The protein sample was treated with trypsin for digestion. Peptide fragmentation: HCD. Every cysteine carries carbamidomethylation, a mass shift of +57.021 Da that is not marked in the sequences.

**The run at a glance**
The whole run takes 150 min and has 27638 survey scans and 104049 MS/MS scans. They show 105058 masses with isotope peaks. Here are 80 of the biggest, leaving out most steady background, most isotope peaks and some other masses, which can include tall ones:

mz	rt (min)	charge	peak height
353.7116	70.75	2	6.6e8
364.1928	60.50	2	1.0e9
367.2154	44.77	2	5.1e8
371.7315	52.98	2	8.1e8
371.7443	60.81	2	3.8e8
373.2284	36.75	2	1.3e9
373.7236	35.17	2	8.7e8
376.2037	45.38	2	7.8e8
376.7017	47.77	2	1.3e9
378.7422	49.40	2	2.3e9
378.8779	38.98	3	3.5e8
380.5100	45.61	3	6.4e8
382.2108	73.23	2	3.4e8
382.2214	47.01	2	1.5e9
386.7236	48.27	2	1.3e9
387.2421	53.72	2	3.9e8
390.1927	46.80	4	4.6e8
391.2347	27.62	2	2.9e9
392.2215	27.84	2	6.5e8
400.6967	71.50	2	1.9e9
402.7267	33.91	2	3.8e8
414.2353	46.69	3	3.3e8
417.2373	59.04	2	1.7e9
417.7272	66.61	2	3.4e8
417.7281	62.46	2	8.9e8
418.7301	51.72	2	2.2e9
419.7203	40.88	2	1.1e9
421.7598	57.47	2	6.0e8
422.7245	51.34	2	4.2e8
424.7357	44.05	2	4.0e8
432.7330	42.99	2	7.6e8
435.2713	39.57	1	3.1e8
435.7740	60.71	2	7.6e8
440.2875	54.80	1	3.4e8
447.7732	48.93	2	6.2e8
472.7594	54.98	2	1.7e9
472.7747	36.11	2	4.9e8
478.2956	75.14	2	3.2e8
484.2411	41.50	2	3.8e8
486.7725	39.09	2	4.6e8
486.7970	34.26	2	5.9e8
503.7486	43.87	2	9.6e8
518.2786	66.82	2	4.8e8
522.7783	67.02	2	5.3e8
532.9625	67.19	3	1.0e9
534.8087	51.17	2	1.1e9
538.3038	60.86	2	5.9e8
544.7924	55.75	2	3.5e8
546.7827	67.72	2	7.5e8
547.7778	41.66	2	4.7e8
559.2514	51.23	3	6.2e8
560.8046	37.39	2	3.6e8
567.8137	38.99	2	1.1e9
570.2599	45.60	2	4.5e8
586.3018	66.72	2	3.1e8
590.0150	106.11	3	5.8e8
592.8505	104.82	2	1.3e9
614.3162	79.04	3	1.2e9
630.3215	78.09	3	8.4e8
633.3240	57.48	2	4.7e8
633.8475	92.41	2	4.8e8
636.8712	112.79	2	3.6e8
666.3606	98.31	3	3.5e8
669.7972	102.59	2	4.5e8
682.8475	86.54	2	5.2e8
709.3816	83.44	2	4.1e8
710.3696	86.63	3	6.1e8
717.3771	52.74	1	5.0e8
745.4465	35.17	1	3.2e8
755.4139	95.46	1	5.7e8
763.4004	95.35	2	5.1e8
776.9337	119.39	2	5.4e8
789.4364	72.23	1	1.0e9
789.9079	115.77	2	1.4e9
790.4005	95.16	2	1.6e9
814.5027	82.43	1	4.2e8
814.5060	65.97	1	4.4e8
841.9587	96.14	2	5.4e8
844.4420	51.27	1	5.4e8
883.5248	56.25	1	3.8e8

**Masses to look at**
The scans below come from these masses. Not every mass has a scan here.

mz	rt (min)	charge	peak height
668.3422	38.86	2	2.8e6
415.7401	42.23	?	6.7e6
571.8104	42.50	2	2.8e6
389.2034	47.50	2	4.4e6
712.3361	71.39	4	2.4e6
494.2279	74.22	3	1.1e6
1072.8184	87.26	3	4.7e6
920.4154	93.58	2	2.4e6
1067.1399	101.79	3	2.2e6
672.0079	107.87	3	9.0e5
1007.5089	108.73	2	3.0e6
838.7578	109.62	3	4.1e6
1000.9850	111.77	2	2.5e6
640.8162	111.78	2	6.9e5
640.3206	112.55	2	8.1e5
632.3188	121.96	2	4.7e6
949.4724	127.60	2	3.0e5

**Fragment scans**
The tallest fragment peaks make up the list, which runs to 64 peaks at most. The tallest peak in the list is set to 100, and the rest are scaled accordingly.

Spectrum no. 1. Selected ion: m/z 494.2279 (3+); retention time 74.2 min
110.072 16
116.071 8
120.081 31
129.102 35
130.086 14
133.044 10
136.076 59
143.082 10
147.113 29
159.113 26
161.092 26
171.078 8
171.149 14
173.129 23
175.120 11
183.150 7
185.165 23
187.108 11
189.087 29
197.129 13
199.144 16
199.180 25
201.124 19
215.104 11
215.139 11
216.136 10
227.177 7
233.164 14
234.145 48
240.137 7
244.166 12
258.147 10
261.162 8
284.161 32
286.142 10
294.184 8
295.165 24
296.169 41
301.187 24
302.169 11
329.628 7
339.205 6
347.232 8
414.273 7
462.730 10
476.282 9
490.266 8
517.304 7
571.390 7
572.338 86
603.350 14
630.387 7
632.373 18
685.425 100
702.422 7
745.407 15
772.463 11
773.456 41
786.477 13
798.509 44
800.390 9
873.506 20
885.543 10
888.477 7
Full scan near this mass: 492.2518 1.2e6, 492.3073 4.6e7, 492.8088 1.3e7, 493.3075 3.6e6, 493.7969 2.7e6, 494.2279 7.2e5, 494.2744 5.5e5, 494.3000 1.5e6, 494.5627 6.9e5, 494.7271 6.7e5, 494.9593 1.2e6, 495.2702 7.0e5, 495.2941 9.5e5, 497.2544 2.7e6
Top candidate: CDICHYPIQFK
Reliability: 90%
Assignments:
147.113 y1
294.184 y2
632.373 y5
129.102 y1-H2O
130.086 y1-NH3
133.044 a1
110.072 H immonium
120.081 F immonium
136.076 Y immonium

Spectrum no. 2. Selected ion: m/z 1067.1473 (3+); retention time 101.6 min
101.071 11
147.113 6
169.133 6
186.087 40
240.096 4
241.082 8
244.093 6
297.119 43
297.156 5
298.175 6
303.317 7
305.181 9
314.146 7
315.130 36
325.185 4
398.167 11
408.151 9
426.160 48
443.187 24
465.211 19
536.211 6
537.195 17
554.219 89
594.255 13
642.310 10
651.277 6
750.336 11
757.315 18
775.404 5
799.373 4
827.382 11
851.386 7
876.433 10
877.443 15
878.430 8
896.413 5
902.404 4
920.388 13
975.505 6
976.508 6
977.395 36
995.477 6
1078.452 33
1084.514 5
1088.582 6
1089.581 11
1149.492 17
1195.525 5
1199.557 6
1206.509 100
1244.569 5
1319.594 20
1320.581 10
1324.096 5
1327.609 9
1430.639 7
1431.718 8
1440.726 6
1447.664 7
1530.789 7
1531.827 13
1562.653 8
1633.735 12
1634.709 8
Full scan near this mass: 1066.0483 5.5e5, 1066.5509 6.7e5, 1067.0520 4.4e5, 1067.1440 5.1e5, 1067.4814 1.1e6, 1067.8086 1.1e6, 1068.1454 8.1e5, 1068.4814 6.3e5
Top candidate: [-17.0265]-QEGQQPVTSQEGQSVADQIGATGYYECSAK
Reliability: 99%
Assignments:
147.113 y1
305.181 y3
465.211 y4
594.255 y5
757.315 y6
920.388 y7
977.395 y8
1078.452 y9
1149.492 y10
1206.509 y11
1319.594 y12
1447.664 y13
1562.653 y14
1633.735 y15
241.082 b2
426.160 b4
554.219 b5
651.277 b6
750.336 b7
851.386 b8
1195.525 b11
1430.639 y13-NH3
408.151 b4-H2O
536.211 b5-H2O
537.195 b5-NH3
398.167 a4
186.087 int. GQ
244.093 int. DQ
297.119 int. EGQ-H2O
298.175 int. PVT
314.146 int. GQQ
315.130 int. EGQ
325.185 int. QPV
443.187 int. EGQQ
642.310 int. PVTSQE
101.071 Q immonium

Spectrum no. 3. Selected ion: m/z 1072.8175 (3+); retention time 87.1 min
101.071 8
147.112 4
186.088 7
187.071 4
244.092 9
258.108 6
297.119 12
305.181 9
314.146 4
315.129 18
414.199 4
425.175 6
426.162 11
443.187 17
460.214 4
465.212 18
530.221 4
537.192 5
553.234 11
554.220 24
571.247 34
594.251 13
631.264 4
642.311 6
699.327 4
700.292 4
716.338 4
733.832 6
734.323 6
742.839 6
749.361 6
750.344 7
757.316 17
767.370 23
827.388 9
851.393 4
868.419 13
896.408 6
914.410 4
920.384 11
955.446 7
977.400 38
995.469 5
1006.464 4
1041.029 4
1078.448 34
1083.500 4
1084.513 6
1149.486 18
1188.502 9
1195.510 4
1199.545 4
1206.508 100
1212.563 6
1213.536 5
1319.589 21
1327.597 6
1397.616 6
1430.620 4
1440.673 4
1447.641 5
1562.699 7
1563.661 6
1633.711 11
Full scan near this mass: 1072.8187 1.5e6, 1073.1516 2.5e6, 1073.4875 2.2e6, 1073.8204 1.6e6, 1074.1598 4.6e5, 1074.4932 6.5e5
Relative to scan 2, this peptide measures about 17.01 Da heavier. The peaks in common include that scan's y7, y8, y9, y10, y11, y12, y13 and y15.
Top candidate: QEGQQPVTSQEGQSVADQIGATGYYECSAK
Reliability: 99%
Assignments:
147.112 y1
305.181 y3
465.212 y4
594.251 y5
757.316 y6
920.384 y7
977.400 y8
1078.448 y9
1149.486 y10
1206.508 y11
1319.589 y12
1447.641 y13
1633.711 y15
258.108 b2
315.129 b3
443.187 b4
571.247 b5
767.370 b7
868.419 b8
955.446 b9
1083.500 b10
1397.616 b13
1188.502 y11-H2O
1430.620 y13-NH3
297.119 b3-H2O
425.175 b4-H2O
426.162 b4-NH3
553.234 b5-H2O
554.220 b5-NH3
749.361 b7-H2O
750.344 b7-NH3
851.393 b8-NH3
1195.510 b11-NH3
101.071 a1
186.088 int. GQ
187.071 int. EG
244.092 int. DQ
314.146 int. GQQ
414.199 int. VADQ
642.311 int. PVTSQE
1084.513 b10 iso1

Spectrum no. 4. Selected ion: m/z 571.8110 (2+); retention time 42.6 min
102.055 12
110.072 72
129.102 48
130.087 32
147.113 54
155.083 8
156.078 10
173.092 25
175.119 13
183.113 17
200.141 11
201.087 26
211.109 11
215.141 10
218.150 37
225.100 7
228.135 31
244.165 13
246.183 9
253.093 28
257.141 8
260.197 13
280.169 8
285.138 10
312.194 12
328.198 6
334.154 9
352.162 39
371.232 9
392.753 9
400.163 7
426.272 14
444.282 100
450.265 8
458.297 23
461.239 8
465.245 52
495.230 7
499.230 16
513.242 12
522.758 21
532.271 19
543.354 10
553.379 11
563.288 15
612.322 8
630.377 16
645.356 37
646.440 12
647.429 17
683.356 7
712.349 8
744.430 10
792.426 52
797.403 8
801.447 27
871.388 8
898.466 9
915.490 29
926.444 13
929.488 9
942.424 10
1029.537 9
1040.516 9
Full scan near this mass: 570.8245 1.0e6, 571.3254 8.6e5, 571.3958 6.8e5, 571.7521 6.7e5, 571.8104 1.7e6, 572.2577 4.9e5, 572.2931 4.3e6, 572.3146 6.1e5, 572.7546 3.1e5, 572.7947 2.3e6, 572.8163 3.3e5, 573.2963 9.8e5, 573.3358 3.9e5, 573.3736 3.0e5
Top candidate: LNNGNSVPTVK
Reliability: 99%
Assignments:
147.113 y1
246.183 y2
444.282 y4
543.354 y5
630.377 y6
744.430 y7
801.447 y8
915.490 y9
1029.537 y10
228.135 b2
513.242 b5
129.102 y1-H2O
130.087 y1-NH3
426.272 y4-H2O
898.466 y9-NH3
211.109 b2-NH3
495.230 b5-H2O
200.141 a2

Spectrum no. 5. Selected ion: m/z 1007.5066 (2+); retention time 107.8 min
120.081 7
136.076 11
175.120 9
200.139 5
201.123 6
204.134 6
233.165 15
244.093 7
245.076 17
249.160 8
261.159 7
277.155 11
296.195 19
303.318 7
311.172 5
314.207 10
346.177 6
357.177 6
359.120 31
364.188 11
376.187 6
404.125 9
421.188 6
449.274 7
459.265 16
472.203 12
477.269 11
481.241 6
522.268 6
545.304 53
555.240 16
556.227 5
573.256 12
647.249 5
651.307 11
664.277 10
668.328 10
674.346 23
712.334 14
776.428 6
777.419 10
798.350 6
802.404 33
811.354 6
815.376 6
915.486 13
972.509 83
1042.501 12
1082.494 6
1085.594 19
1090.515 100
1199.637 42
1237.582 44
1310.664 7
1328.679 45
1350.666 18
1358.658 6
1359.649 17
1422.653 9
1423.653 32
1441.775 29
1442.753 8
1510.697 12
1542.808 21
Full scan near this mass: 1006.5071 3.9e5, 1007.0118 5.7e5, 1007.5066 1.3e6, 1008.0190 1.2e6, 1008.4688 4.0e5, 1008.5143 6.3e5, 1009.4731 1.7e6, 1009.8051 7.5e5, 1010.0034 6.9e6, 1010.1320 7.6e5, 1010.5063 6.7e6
Top candidate: DENLTLENLGIQEPSSVR
Reliability: 99%
Assignments:
175.120 y1
545.304 y5
674.346 y6
802.404 y7
915.486 y8
972.509 y9
1085.594 y10
1199.637 y11
1328.679 y12
1441.775 y13
1542.808 y14
245.076 b2
359.120 b3
472.203 b4
573.256 b5
815.376 b7
1042.501 b9
1310.664 y12-H2O
555.240 b5-H2O
556.227 b5-NH3
668.328 b6-H2O
798.350 b7-NH3
1082.494 b10-NH3
244.093 int. EN
357.177 int. ENL

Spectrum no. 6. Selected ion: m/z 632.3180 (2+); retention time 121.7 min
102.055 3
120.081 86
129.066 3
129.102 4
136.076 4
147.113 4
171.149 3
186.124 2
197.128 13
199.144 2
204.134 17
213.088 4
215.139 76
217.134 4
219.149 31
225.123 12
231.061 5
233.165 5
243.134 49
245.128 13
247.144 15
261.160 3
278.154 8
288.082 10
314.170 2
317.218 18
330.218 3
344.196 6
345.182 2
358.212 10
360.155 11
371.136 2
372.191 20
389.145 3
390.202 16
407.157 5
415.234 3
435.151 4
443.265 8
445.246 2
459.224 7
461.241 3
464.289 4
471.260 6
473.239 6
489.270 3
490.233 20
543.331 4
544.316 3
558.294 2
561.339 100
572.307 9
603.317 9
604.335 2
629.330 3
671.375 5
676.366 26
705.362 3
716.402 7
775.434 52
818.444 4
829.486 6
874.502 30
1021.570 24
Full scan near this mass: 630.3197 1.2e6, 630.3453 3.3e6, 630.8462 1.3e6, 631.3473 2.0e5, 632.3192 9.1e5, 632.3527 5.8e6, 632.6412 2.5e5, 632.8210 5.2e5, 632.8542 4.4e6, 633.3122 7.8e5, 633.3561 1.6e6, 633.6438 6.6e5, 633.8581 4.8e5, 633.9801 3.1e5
Top candidate: DDGFLILPDMK
Reliability: 99%
Assignments:
147.113 y1
278.154 y2
490.233 y4
603.317 y5
716.402 y6
829.486 y7
231.061 b2
288.082 b3
435.151 b4
129.102 y1-H2O
407.157 a4
120.081 F immonium
Looks chimeric with: ELFVVDPFIGK, charge 2, m/z 632.35; its peaks: y2 204.134, b2 243.134, y3 317.218, b3 390.202, y4 464.289, b4 489.270, y5 561.339, y6 676.366, y7 775.434, y8 874.502, y9 1021.570

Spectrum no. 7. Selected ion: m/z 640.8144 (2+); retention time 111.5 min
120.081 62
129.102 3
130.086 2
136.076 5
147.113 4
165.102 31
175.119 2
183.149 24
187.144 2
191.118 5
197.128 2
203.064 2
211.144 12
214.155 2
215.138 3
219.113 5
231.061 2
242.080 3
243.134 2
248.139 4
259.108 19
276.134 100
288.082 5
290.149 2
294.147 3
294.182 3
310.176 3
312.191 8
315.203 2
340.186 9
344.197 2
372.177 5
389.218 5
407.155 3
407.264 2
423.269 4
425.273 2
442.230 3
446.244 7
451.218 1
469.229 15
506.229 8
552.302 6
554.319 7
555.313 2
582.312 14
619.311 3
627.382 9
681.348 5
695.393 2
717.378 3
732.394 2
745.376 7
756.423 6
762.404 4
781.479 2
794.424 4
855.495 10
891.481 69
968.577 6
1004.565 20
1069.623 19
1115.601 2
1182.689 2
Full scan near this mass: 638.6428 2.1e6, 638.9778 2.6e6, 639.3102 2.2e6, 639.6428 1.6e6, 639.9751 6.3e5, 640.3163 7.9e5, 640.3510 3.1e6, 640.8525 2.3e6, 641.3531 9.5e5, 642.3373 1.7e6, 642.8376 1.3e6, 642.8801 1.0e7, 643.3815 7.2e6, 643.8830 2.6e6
Top candidate: DDGFLILPDM[+15.9949]K at M+1
Reliability: 80%
Assignments:
147.113 y1
294.147 y2
506.229 y4
619.311 y5
732.394 y6
231.061 b2
288.082 b3
129.102 y1-H2O
130.086 y1-NH3
442.230 y4-CH4SO
555.313 y5-CH4SO
781.479 y7-CH4SO
203.064 a2
120.081 F immonium

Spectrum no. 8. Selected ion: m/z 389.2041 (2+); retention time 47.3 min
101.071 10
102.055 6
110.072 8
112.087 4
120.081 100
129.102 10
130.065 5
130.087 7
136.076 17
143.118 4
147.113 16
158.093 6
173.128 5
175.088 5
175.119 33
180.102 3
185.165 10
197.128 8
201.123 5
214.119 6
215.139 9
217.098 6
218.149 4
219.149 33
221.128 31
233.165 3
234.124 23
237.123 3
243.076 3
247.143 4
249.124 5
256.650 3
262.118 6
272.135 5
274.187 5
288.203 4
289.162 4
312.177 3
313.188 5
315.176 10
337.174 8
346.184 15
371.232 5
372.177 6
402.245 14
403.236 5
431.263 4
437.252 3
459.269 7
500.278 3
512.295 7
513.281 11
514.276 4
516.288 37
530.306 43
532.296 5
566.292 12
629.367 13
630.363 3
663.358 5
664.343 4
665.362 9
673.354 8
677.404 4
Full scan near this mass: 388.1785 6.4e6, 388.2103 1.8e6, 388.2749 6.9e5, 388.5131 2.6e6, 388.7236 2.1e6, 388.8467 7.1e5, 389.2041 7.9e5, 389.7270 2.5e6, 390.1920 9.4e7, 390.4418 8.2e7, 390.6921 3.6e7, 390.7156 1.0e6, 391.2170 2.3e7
Top candidate: NFGIGNR
Reliability: 98%
Assignments:
175.119 y1
289.162 y2
346.184 y3
459.269 y4
516.288 y5
663.358 y6
262.118 b2
158.093 y1-NH3
272.135 y2-NH3
234.124 a2
112.087 R-NH3 immonium
120.081 F immonium

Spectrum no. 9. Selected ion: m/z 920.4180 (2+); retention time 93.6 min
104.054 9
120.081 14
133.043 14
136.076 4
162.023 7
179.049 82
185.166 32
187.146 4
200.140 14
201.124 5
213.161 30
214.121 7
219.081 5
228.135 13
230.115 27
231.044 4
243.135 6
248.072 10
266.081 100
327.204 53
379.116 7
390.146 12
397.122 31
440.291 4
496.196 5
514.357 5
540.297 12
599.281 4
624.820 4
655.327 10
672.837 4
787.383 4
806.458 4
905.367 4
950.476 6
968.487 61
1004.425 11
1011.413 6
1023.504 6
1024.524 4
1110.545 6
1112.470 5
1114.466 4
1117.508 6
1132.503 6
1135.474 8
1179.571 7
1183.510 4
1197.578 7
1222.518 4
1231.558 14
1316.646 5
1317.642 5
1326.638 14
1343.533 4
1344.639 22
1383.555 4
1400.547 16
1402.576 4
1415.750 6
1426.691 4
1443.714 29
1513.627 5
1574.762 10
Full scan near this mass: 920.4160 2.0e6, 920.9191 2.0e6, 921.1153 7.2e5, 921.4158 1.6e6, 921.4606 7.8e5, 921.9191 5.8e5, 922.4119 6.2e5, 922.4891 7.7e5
Top candidate: LVNLGCATGHSSFVMSC
Reliability: 99%
Assignments:
179.049 y1
266.081 y2
397.122 y3
496.196 y4
1011.413 y9
1112.470 y10
1183.510 y11
1343.533 y12
1400.547 y13
1513.627 y14
213.161 b2
327.204 b3
440.291 b4
1023.504 b10
1110.545 b11
1197.578 b12
599.281 b12²⁺
1344.639 b13
672.837 b13²⁺
1443.714 b14
1574.762 b15
248.072 y2-H2O
379.116 y3-H2O
1179.571 b12-H2O
1326.638 b13-H2O
1426.691 b14-NH3
185.166 a2
1316.646 a13
200.140 int. NL-CO
214.121 int. VN
219.081 int. MS
228.135 int. NL
230.115 int. ATG
390.146 int. GCAT
104.054 M immonium
120.081 F immonium
133.043 C(cam) immonium
1317.642 a13 iso1

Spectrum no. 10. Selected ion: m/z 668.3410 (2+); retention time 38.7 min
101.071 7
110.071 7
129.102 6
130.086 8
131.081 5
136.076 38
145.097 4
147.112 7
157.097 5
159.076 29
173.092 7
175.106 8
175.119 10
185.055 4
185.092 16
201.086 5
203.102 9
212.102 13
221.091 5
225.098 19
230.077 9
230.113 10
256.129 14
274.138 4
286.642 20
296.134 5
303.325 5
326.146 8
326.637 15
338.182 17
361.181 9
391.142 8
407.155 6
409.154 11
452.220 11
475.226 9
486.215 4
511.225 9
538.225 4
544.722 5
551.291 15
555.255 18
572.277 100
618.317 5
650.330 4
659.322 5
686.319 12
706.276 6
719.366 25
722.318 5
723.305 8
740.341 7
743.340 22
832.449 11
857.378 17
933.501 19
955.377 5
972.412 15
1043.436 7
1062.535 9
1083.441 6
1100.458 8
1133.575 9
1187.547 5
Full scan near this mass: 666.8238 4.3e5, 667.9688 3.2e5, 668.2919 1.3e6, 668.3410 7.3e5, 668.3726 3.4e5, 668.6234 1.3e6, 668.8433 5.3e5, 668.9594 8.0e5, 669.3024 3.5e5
Top candidate: TTAETITNANTAK
Reliability: 99%
Assignments:
147.112 y1
618.317 y6
719.366 y7
832.449 y8
933.501 y9
1062.535 y10
1133.575 y11
203.102 b2
274.138 b3
129.102 y1-H2O
130.086 y1-NH3
185.092 b2-H2O
256.129 b3-H2O
486.215 b5-H2O
175.106 a2

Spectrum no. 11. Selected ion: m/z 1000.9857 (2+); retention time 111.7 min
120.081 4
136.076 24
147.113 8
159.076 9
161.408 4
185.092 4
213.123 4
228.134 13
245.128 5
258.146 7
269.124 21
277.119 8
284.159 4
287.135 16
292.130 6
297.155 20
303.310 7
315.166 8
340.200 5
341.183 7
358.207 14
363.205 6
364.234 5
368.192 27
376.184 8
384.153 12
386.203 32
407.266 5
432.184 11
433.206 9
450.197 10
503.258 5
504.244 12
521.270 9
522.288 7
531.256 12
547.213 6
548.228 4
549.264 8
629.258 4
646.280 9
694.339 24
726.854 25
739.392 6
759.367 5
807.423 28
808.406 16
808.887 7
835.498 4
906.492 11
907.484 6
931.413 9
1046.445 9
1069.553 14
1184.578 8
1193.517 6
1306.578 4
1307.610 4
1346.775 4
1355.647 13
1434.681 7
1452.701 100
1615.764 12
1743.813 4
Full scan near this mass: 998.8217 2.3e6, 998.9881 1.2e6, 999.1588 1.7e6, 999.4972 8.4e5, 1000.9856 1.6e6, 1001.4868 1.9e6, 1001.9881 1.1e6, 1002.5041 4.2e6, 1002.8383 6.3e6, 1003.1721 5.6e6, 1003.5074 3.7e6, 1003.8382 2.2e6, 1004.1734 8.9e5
Top candidate: SAVGAYPGNDYVLGDDFLK
Reliability: 99%
Assignments:
147.113 y1
407.266 y3
522.288 y4
694.339 y6
807.423 y7
906.492 y8
1069.553 y9
1184.578 y10
1355.647 y12
1452.701 y13
726.854 y13²⁺
1615.764 y14
1743.813 y16
159.076 b2
258.146 b3
315.166 b4
386.203 b5
549.264 b6
1434.681 y13-H2O
297.155 b4-H2O
368.192 b5-H2O
531.256 b6-H2O
358.207 a5
521.270 a6
228.134 int. AVG
269.124 int. PGN
292.130 int. GAY
376.184 int. DFL
384.153 int. PGND
547.213 int. PGNDY
646.280 int. PGNDYV
120.081 F immonium
136.076 Y immonium

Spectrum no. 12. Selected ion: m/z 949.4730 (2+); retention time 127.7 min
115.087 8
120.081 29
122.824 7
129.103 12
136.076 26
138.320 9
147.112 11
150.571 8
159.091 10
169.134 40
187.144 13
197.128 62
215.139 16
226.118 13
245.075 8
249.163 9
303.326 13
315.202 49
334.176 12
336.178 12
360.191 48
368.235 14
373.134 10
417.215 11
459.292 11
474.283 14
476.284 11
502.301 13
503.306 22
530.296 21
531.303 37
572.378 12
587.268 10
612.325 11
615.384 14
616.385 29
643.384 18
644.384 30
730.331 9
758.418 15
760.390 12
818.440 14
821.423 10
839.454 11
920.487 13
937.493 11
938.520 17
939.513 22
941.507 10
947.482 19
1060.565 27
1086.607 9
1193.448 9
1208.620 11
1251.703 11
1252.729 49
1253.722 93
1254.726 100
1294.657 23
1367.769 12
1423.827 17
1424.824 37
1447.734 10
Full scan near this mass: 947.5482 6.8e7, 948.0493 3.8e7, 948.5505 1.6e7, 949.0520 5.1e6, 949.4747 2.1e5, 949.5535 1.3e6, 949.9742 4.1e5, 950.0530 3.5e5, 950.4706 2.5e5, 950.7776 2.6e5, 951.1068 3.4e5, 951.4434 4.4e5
Top candidate: SSFGPQSFIEMDLQLAK
Reliability: 90%
Assignments:
147.112 y1
459.292 y4
572.378 y5
818.440 y7
947.482 y8
1060.565 y9
1294.657 y11
760.390 y13²⁺
129.103 y1-H2O
120.081 F immonium

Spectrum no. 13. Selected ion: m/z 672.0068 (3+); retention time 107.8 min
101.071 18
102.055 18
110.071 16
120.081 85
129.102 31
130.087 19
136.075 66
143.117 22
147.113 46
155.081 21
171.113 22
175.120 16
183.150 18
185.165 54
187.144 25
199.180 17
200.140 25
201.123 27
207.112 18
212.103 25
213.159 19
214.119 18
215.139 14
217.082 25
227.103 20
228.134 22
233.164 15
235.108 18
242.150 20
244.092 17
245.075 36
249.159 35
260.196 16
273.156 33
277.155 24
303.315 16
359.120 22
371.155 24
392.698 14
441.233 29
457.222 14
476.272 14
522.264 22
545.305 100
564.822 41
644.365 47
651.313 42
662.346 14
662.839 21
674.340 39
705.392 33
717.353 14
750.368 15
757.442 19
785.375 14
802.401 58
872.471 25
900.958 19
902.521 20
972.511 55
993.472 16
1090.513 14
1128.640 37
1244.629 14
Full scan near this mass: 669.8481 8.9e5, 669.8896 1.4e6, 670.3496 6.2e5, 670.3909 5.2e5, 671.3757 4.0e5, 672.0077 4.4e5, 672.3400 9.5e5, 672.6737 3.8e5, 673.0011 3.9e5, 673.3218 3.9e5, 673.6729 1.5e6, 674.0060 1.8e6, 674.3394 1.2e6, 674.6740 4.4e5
Same neutral mass as scan 5, in a different charge state and at about the same time. Recurring here: that scan's b2, b3, y1, y5, y6, y7 and y9.
Top candidate: DENLTLENLGIQEPSSVR
Reliability: 90%
Assignments:
175.120 y1
545.305 y5
273.156 y5²⁺
674.340 y6
802.401 y7
972.511 y9
245.075 b2
359.120 b3
785.375 y7-NH3
392.698 y7-H2O²⁺
217.082 a2
101.071 Q immonium
102.055 E immonium

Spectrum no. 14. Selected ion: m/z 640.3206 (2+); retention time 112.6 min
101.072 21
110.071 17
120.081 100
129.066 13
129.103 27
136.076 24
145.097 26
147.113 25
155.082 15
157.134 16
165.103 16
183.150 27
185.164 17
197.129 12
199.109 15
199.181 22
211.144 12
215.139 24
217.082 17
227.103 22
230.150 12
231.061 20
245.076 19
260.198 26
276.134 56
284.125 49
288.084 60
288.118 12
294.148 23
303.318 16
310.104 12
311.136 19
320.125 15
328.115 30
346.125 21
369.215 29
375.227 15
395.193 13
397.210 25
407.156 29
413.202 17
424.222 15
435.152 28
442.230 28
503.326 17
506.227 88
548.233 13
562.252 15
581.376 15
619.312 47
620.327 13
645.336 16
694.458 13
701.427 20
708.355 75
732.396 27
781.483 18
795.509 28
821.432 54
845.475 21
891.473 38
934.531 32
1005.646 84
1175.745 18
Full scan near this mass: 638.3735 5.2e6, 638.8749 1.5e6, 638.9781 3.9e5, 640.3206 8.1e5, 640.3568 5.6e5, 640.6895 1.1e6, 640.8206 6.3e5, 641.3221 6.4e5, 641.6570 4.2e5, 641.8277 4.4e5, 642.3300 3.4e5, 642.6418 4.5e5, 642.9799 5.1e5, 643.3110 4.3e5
Compared with scan 6, the neutral mass is about 16.01 Da heavier. Shared peaks include scan 6's b2, b3, b4 and y1. Moved by the same mass: that scan's y4 to 506.227, y5 to 619.312, y6 to 732.396, y7 to 845.475.
Top candidate: DDGFLILPDM[+15.9949]K
Reliability: 90%
Assignments:
147.113 y1
294.148 y2
506.227 y4
619.312 y5
732.396 y6
845.475 y7
231.061 b2
288.084 b3
435.152 b4
548.233 b5
129.103 y1-H2O
230.150 y2-CH4SO
442.230 y4-CH4SO
781.483 y7-CH4SO
407.156 a4
320.125 int. DGF
120.081 F immonium

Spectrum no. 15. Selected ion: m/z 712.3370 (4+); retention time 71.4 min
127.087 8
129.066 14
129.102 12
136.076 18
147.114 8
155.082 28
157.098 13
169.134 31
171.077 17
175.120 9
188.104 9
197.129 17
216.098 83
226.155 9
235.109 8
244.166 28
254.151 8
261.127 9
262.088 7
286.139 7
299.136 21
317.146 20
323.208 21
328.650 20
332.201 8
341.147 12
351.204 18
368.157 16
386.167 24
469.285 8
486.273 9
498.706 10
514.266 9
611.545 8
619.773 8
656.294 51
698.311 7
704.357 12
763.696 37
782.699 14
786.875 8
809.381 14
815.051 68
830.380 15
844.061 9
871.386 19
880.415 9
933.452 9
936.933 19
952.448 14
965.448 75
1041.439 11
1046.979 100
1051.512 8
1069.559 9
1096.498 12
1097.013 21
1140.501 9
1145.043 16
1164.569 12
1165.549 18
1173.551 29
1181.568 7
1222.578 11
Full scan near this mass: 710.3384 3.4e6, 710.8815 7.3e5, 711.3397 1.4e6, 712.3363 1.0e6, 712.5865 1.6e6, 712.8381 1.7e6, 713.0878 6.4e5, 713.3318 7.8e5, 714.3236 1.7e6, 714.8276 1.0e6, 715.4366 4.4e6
Top candidate: TNTSPGPVYGNVCRPFLDNTPSHCR
Reliability: 99%
Assignments:
175.120 y1
656.294 y5
328.650 y5²⁺
871.386 y7
830.380 y13²⁺
936.933 y15²⁺
965.448 y16²⁺
1046.979 y17²⁺
1145.043 y19²⁺
763.696 y19³⁺
1173.551 y20²⁺
782.699 y20³⁺
815.051 y21³⁺
844.061 y22³⁺
216.098 b2
317.146 b3
299.136 b3-H2O
386.167 b4-H2O
188.104 a2
127.087 int. PG-CO
155.082 int. PG
169.134 int. PV-CO
197.129 int. PV
254.151 int. GPV
286.139 int. TSP
351.204 int. PGPV
514.266 int. PGPVY
136.076 Y immonium

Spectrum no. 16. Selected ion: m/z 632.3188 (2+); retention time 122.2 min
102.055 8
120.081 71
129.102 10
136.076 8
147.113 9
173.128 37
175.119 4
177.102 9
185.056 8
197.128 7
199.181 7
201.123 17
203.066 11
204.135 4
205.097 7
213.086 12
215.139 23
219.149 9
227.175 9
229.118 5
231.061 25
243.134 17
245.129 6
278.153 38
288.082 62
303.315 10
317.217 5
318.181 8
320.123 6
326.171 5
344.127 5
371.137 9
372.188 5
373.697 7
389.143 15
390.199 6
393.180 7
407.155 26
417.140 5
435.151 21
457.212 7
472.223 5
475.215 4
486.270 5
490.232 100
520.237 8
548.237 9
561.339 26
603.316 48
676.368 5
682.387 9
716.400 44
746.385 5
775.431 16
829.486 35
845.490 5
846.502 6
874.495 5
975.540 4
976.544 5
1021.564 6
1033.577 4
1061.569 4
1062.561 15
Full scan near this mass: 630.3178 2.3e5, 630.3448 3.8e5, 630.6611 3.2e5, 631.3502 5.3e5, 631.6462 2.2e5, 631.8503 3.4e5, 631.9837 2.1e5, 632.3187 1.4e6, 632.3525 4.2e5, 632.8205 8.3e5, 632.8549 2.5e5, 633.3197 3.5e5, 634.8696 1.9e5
The same precursor as scan 6. Shared peaks include scan 6's b3, b4, y1, y2, y4, y5, y6 and y7.
Top candidate: DDGFLILPDMK
Reliability: 99%
Assignments:
147.113 y1
278.153 y2
393.180 y3
490.232 y4
603.316 y5
716.400 y6
829.486 y7
976.544 y8
1033.577 y9
231.061 b2
288.082 b3
435.151 b4
548.237 b5
129.102 y1-H2O
472.223 y4-H2O
417.140 b4-H2O
203.066 a2
407.155 a4
520.237 a5
177.102 int. GF-CO
199.181 int. LI-CO
205.097 int. GF
213.086 int. PD
227.175 int. LI
318.181 int. GFL
320.123 int. DGF
326.171 int. LPD
344.127 int. PDM
457.212 int. LPDM
120.081 F immonium
Looks chimeric with: ELFVVDPFIGK, charge 2, m/z 632.35; its peaks: y2 204.135, b2 243.134, y3 317.217, b3 390.199, y5 561.339, y6 676.368, y7 775.431, y9 1021.564

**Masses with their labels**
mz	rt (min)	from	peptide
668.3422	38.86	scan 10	TTAETITNANTAK
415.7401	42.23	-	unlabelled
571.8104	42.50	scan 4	LNNGNSVPTVK
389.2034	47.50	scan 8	NFGIGNR
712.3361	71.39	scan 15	TNTSPGPVYGNVCRPFLDNTPSHCR
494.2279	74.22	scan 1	CDICHYPIQFK
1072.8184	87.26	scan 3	QEGQQPVTSQEGQSVADQIGATGYYECSAK
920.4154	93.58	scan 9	LVNLGCATGHSSFVMSC
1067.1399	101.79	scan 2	[-17.0265]-QEGQQPVTSQEGQSVADQIGATGYYECSAK
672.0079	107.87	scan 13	DENLTLENLGIQEPSSVR
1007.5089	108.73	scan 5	DENLTLENLGIQEPSSVR
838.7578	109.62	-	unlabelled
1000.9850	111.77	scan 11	SAVGAYPGNDYVLGDDFLK
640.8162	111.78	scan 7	DDGFLILPDM[+15.9949]K at M+1 (uncertain)
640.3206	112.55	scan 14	DDGFLILPDM[+15.9949]K
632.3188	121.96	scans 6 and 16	DDGFLILPDMK
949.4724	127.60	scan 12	SSFGPQSFIEMDLQLAK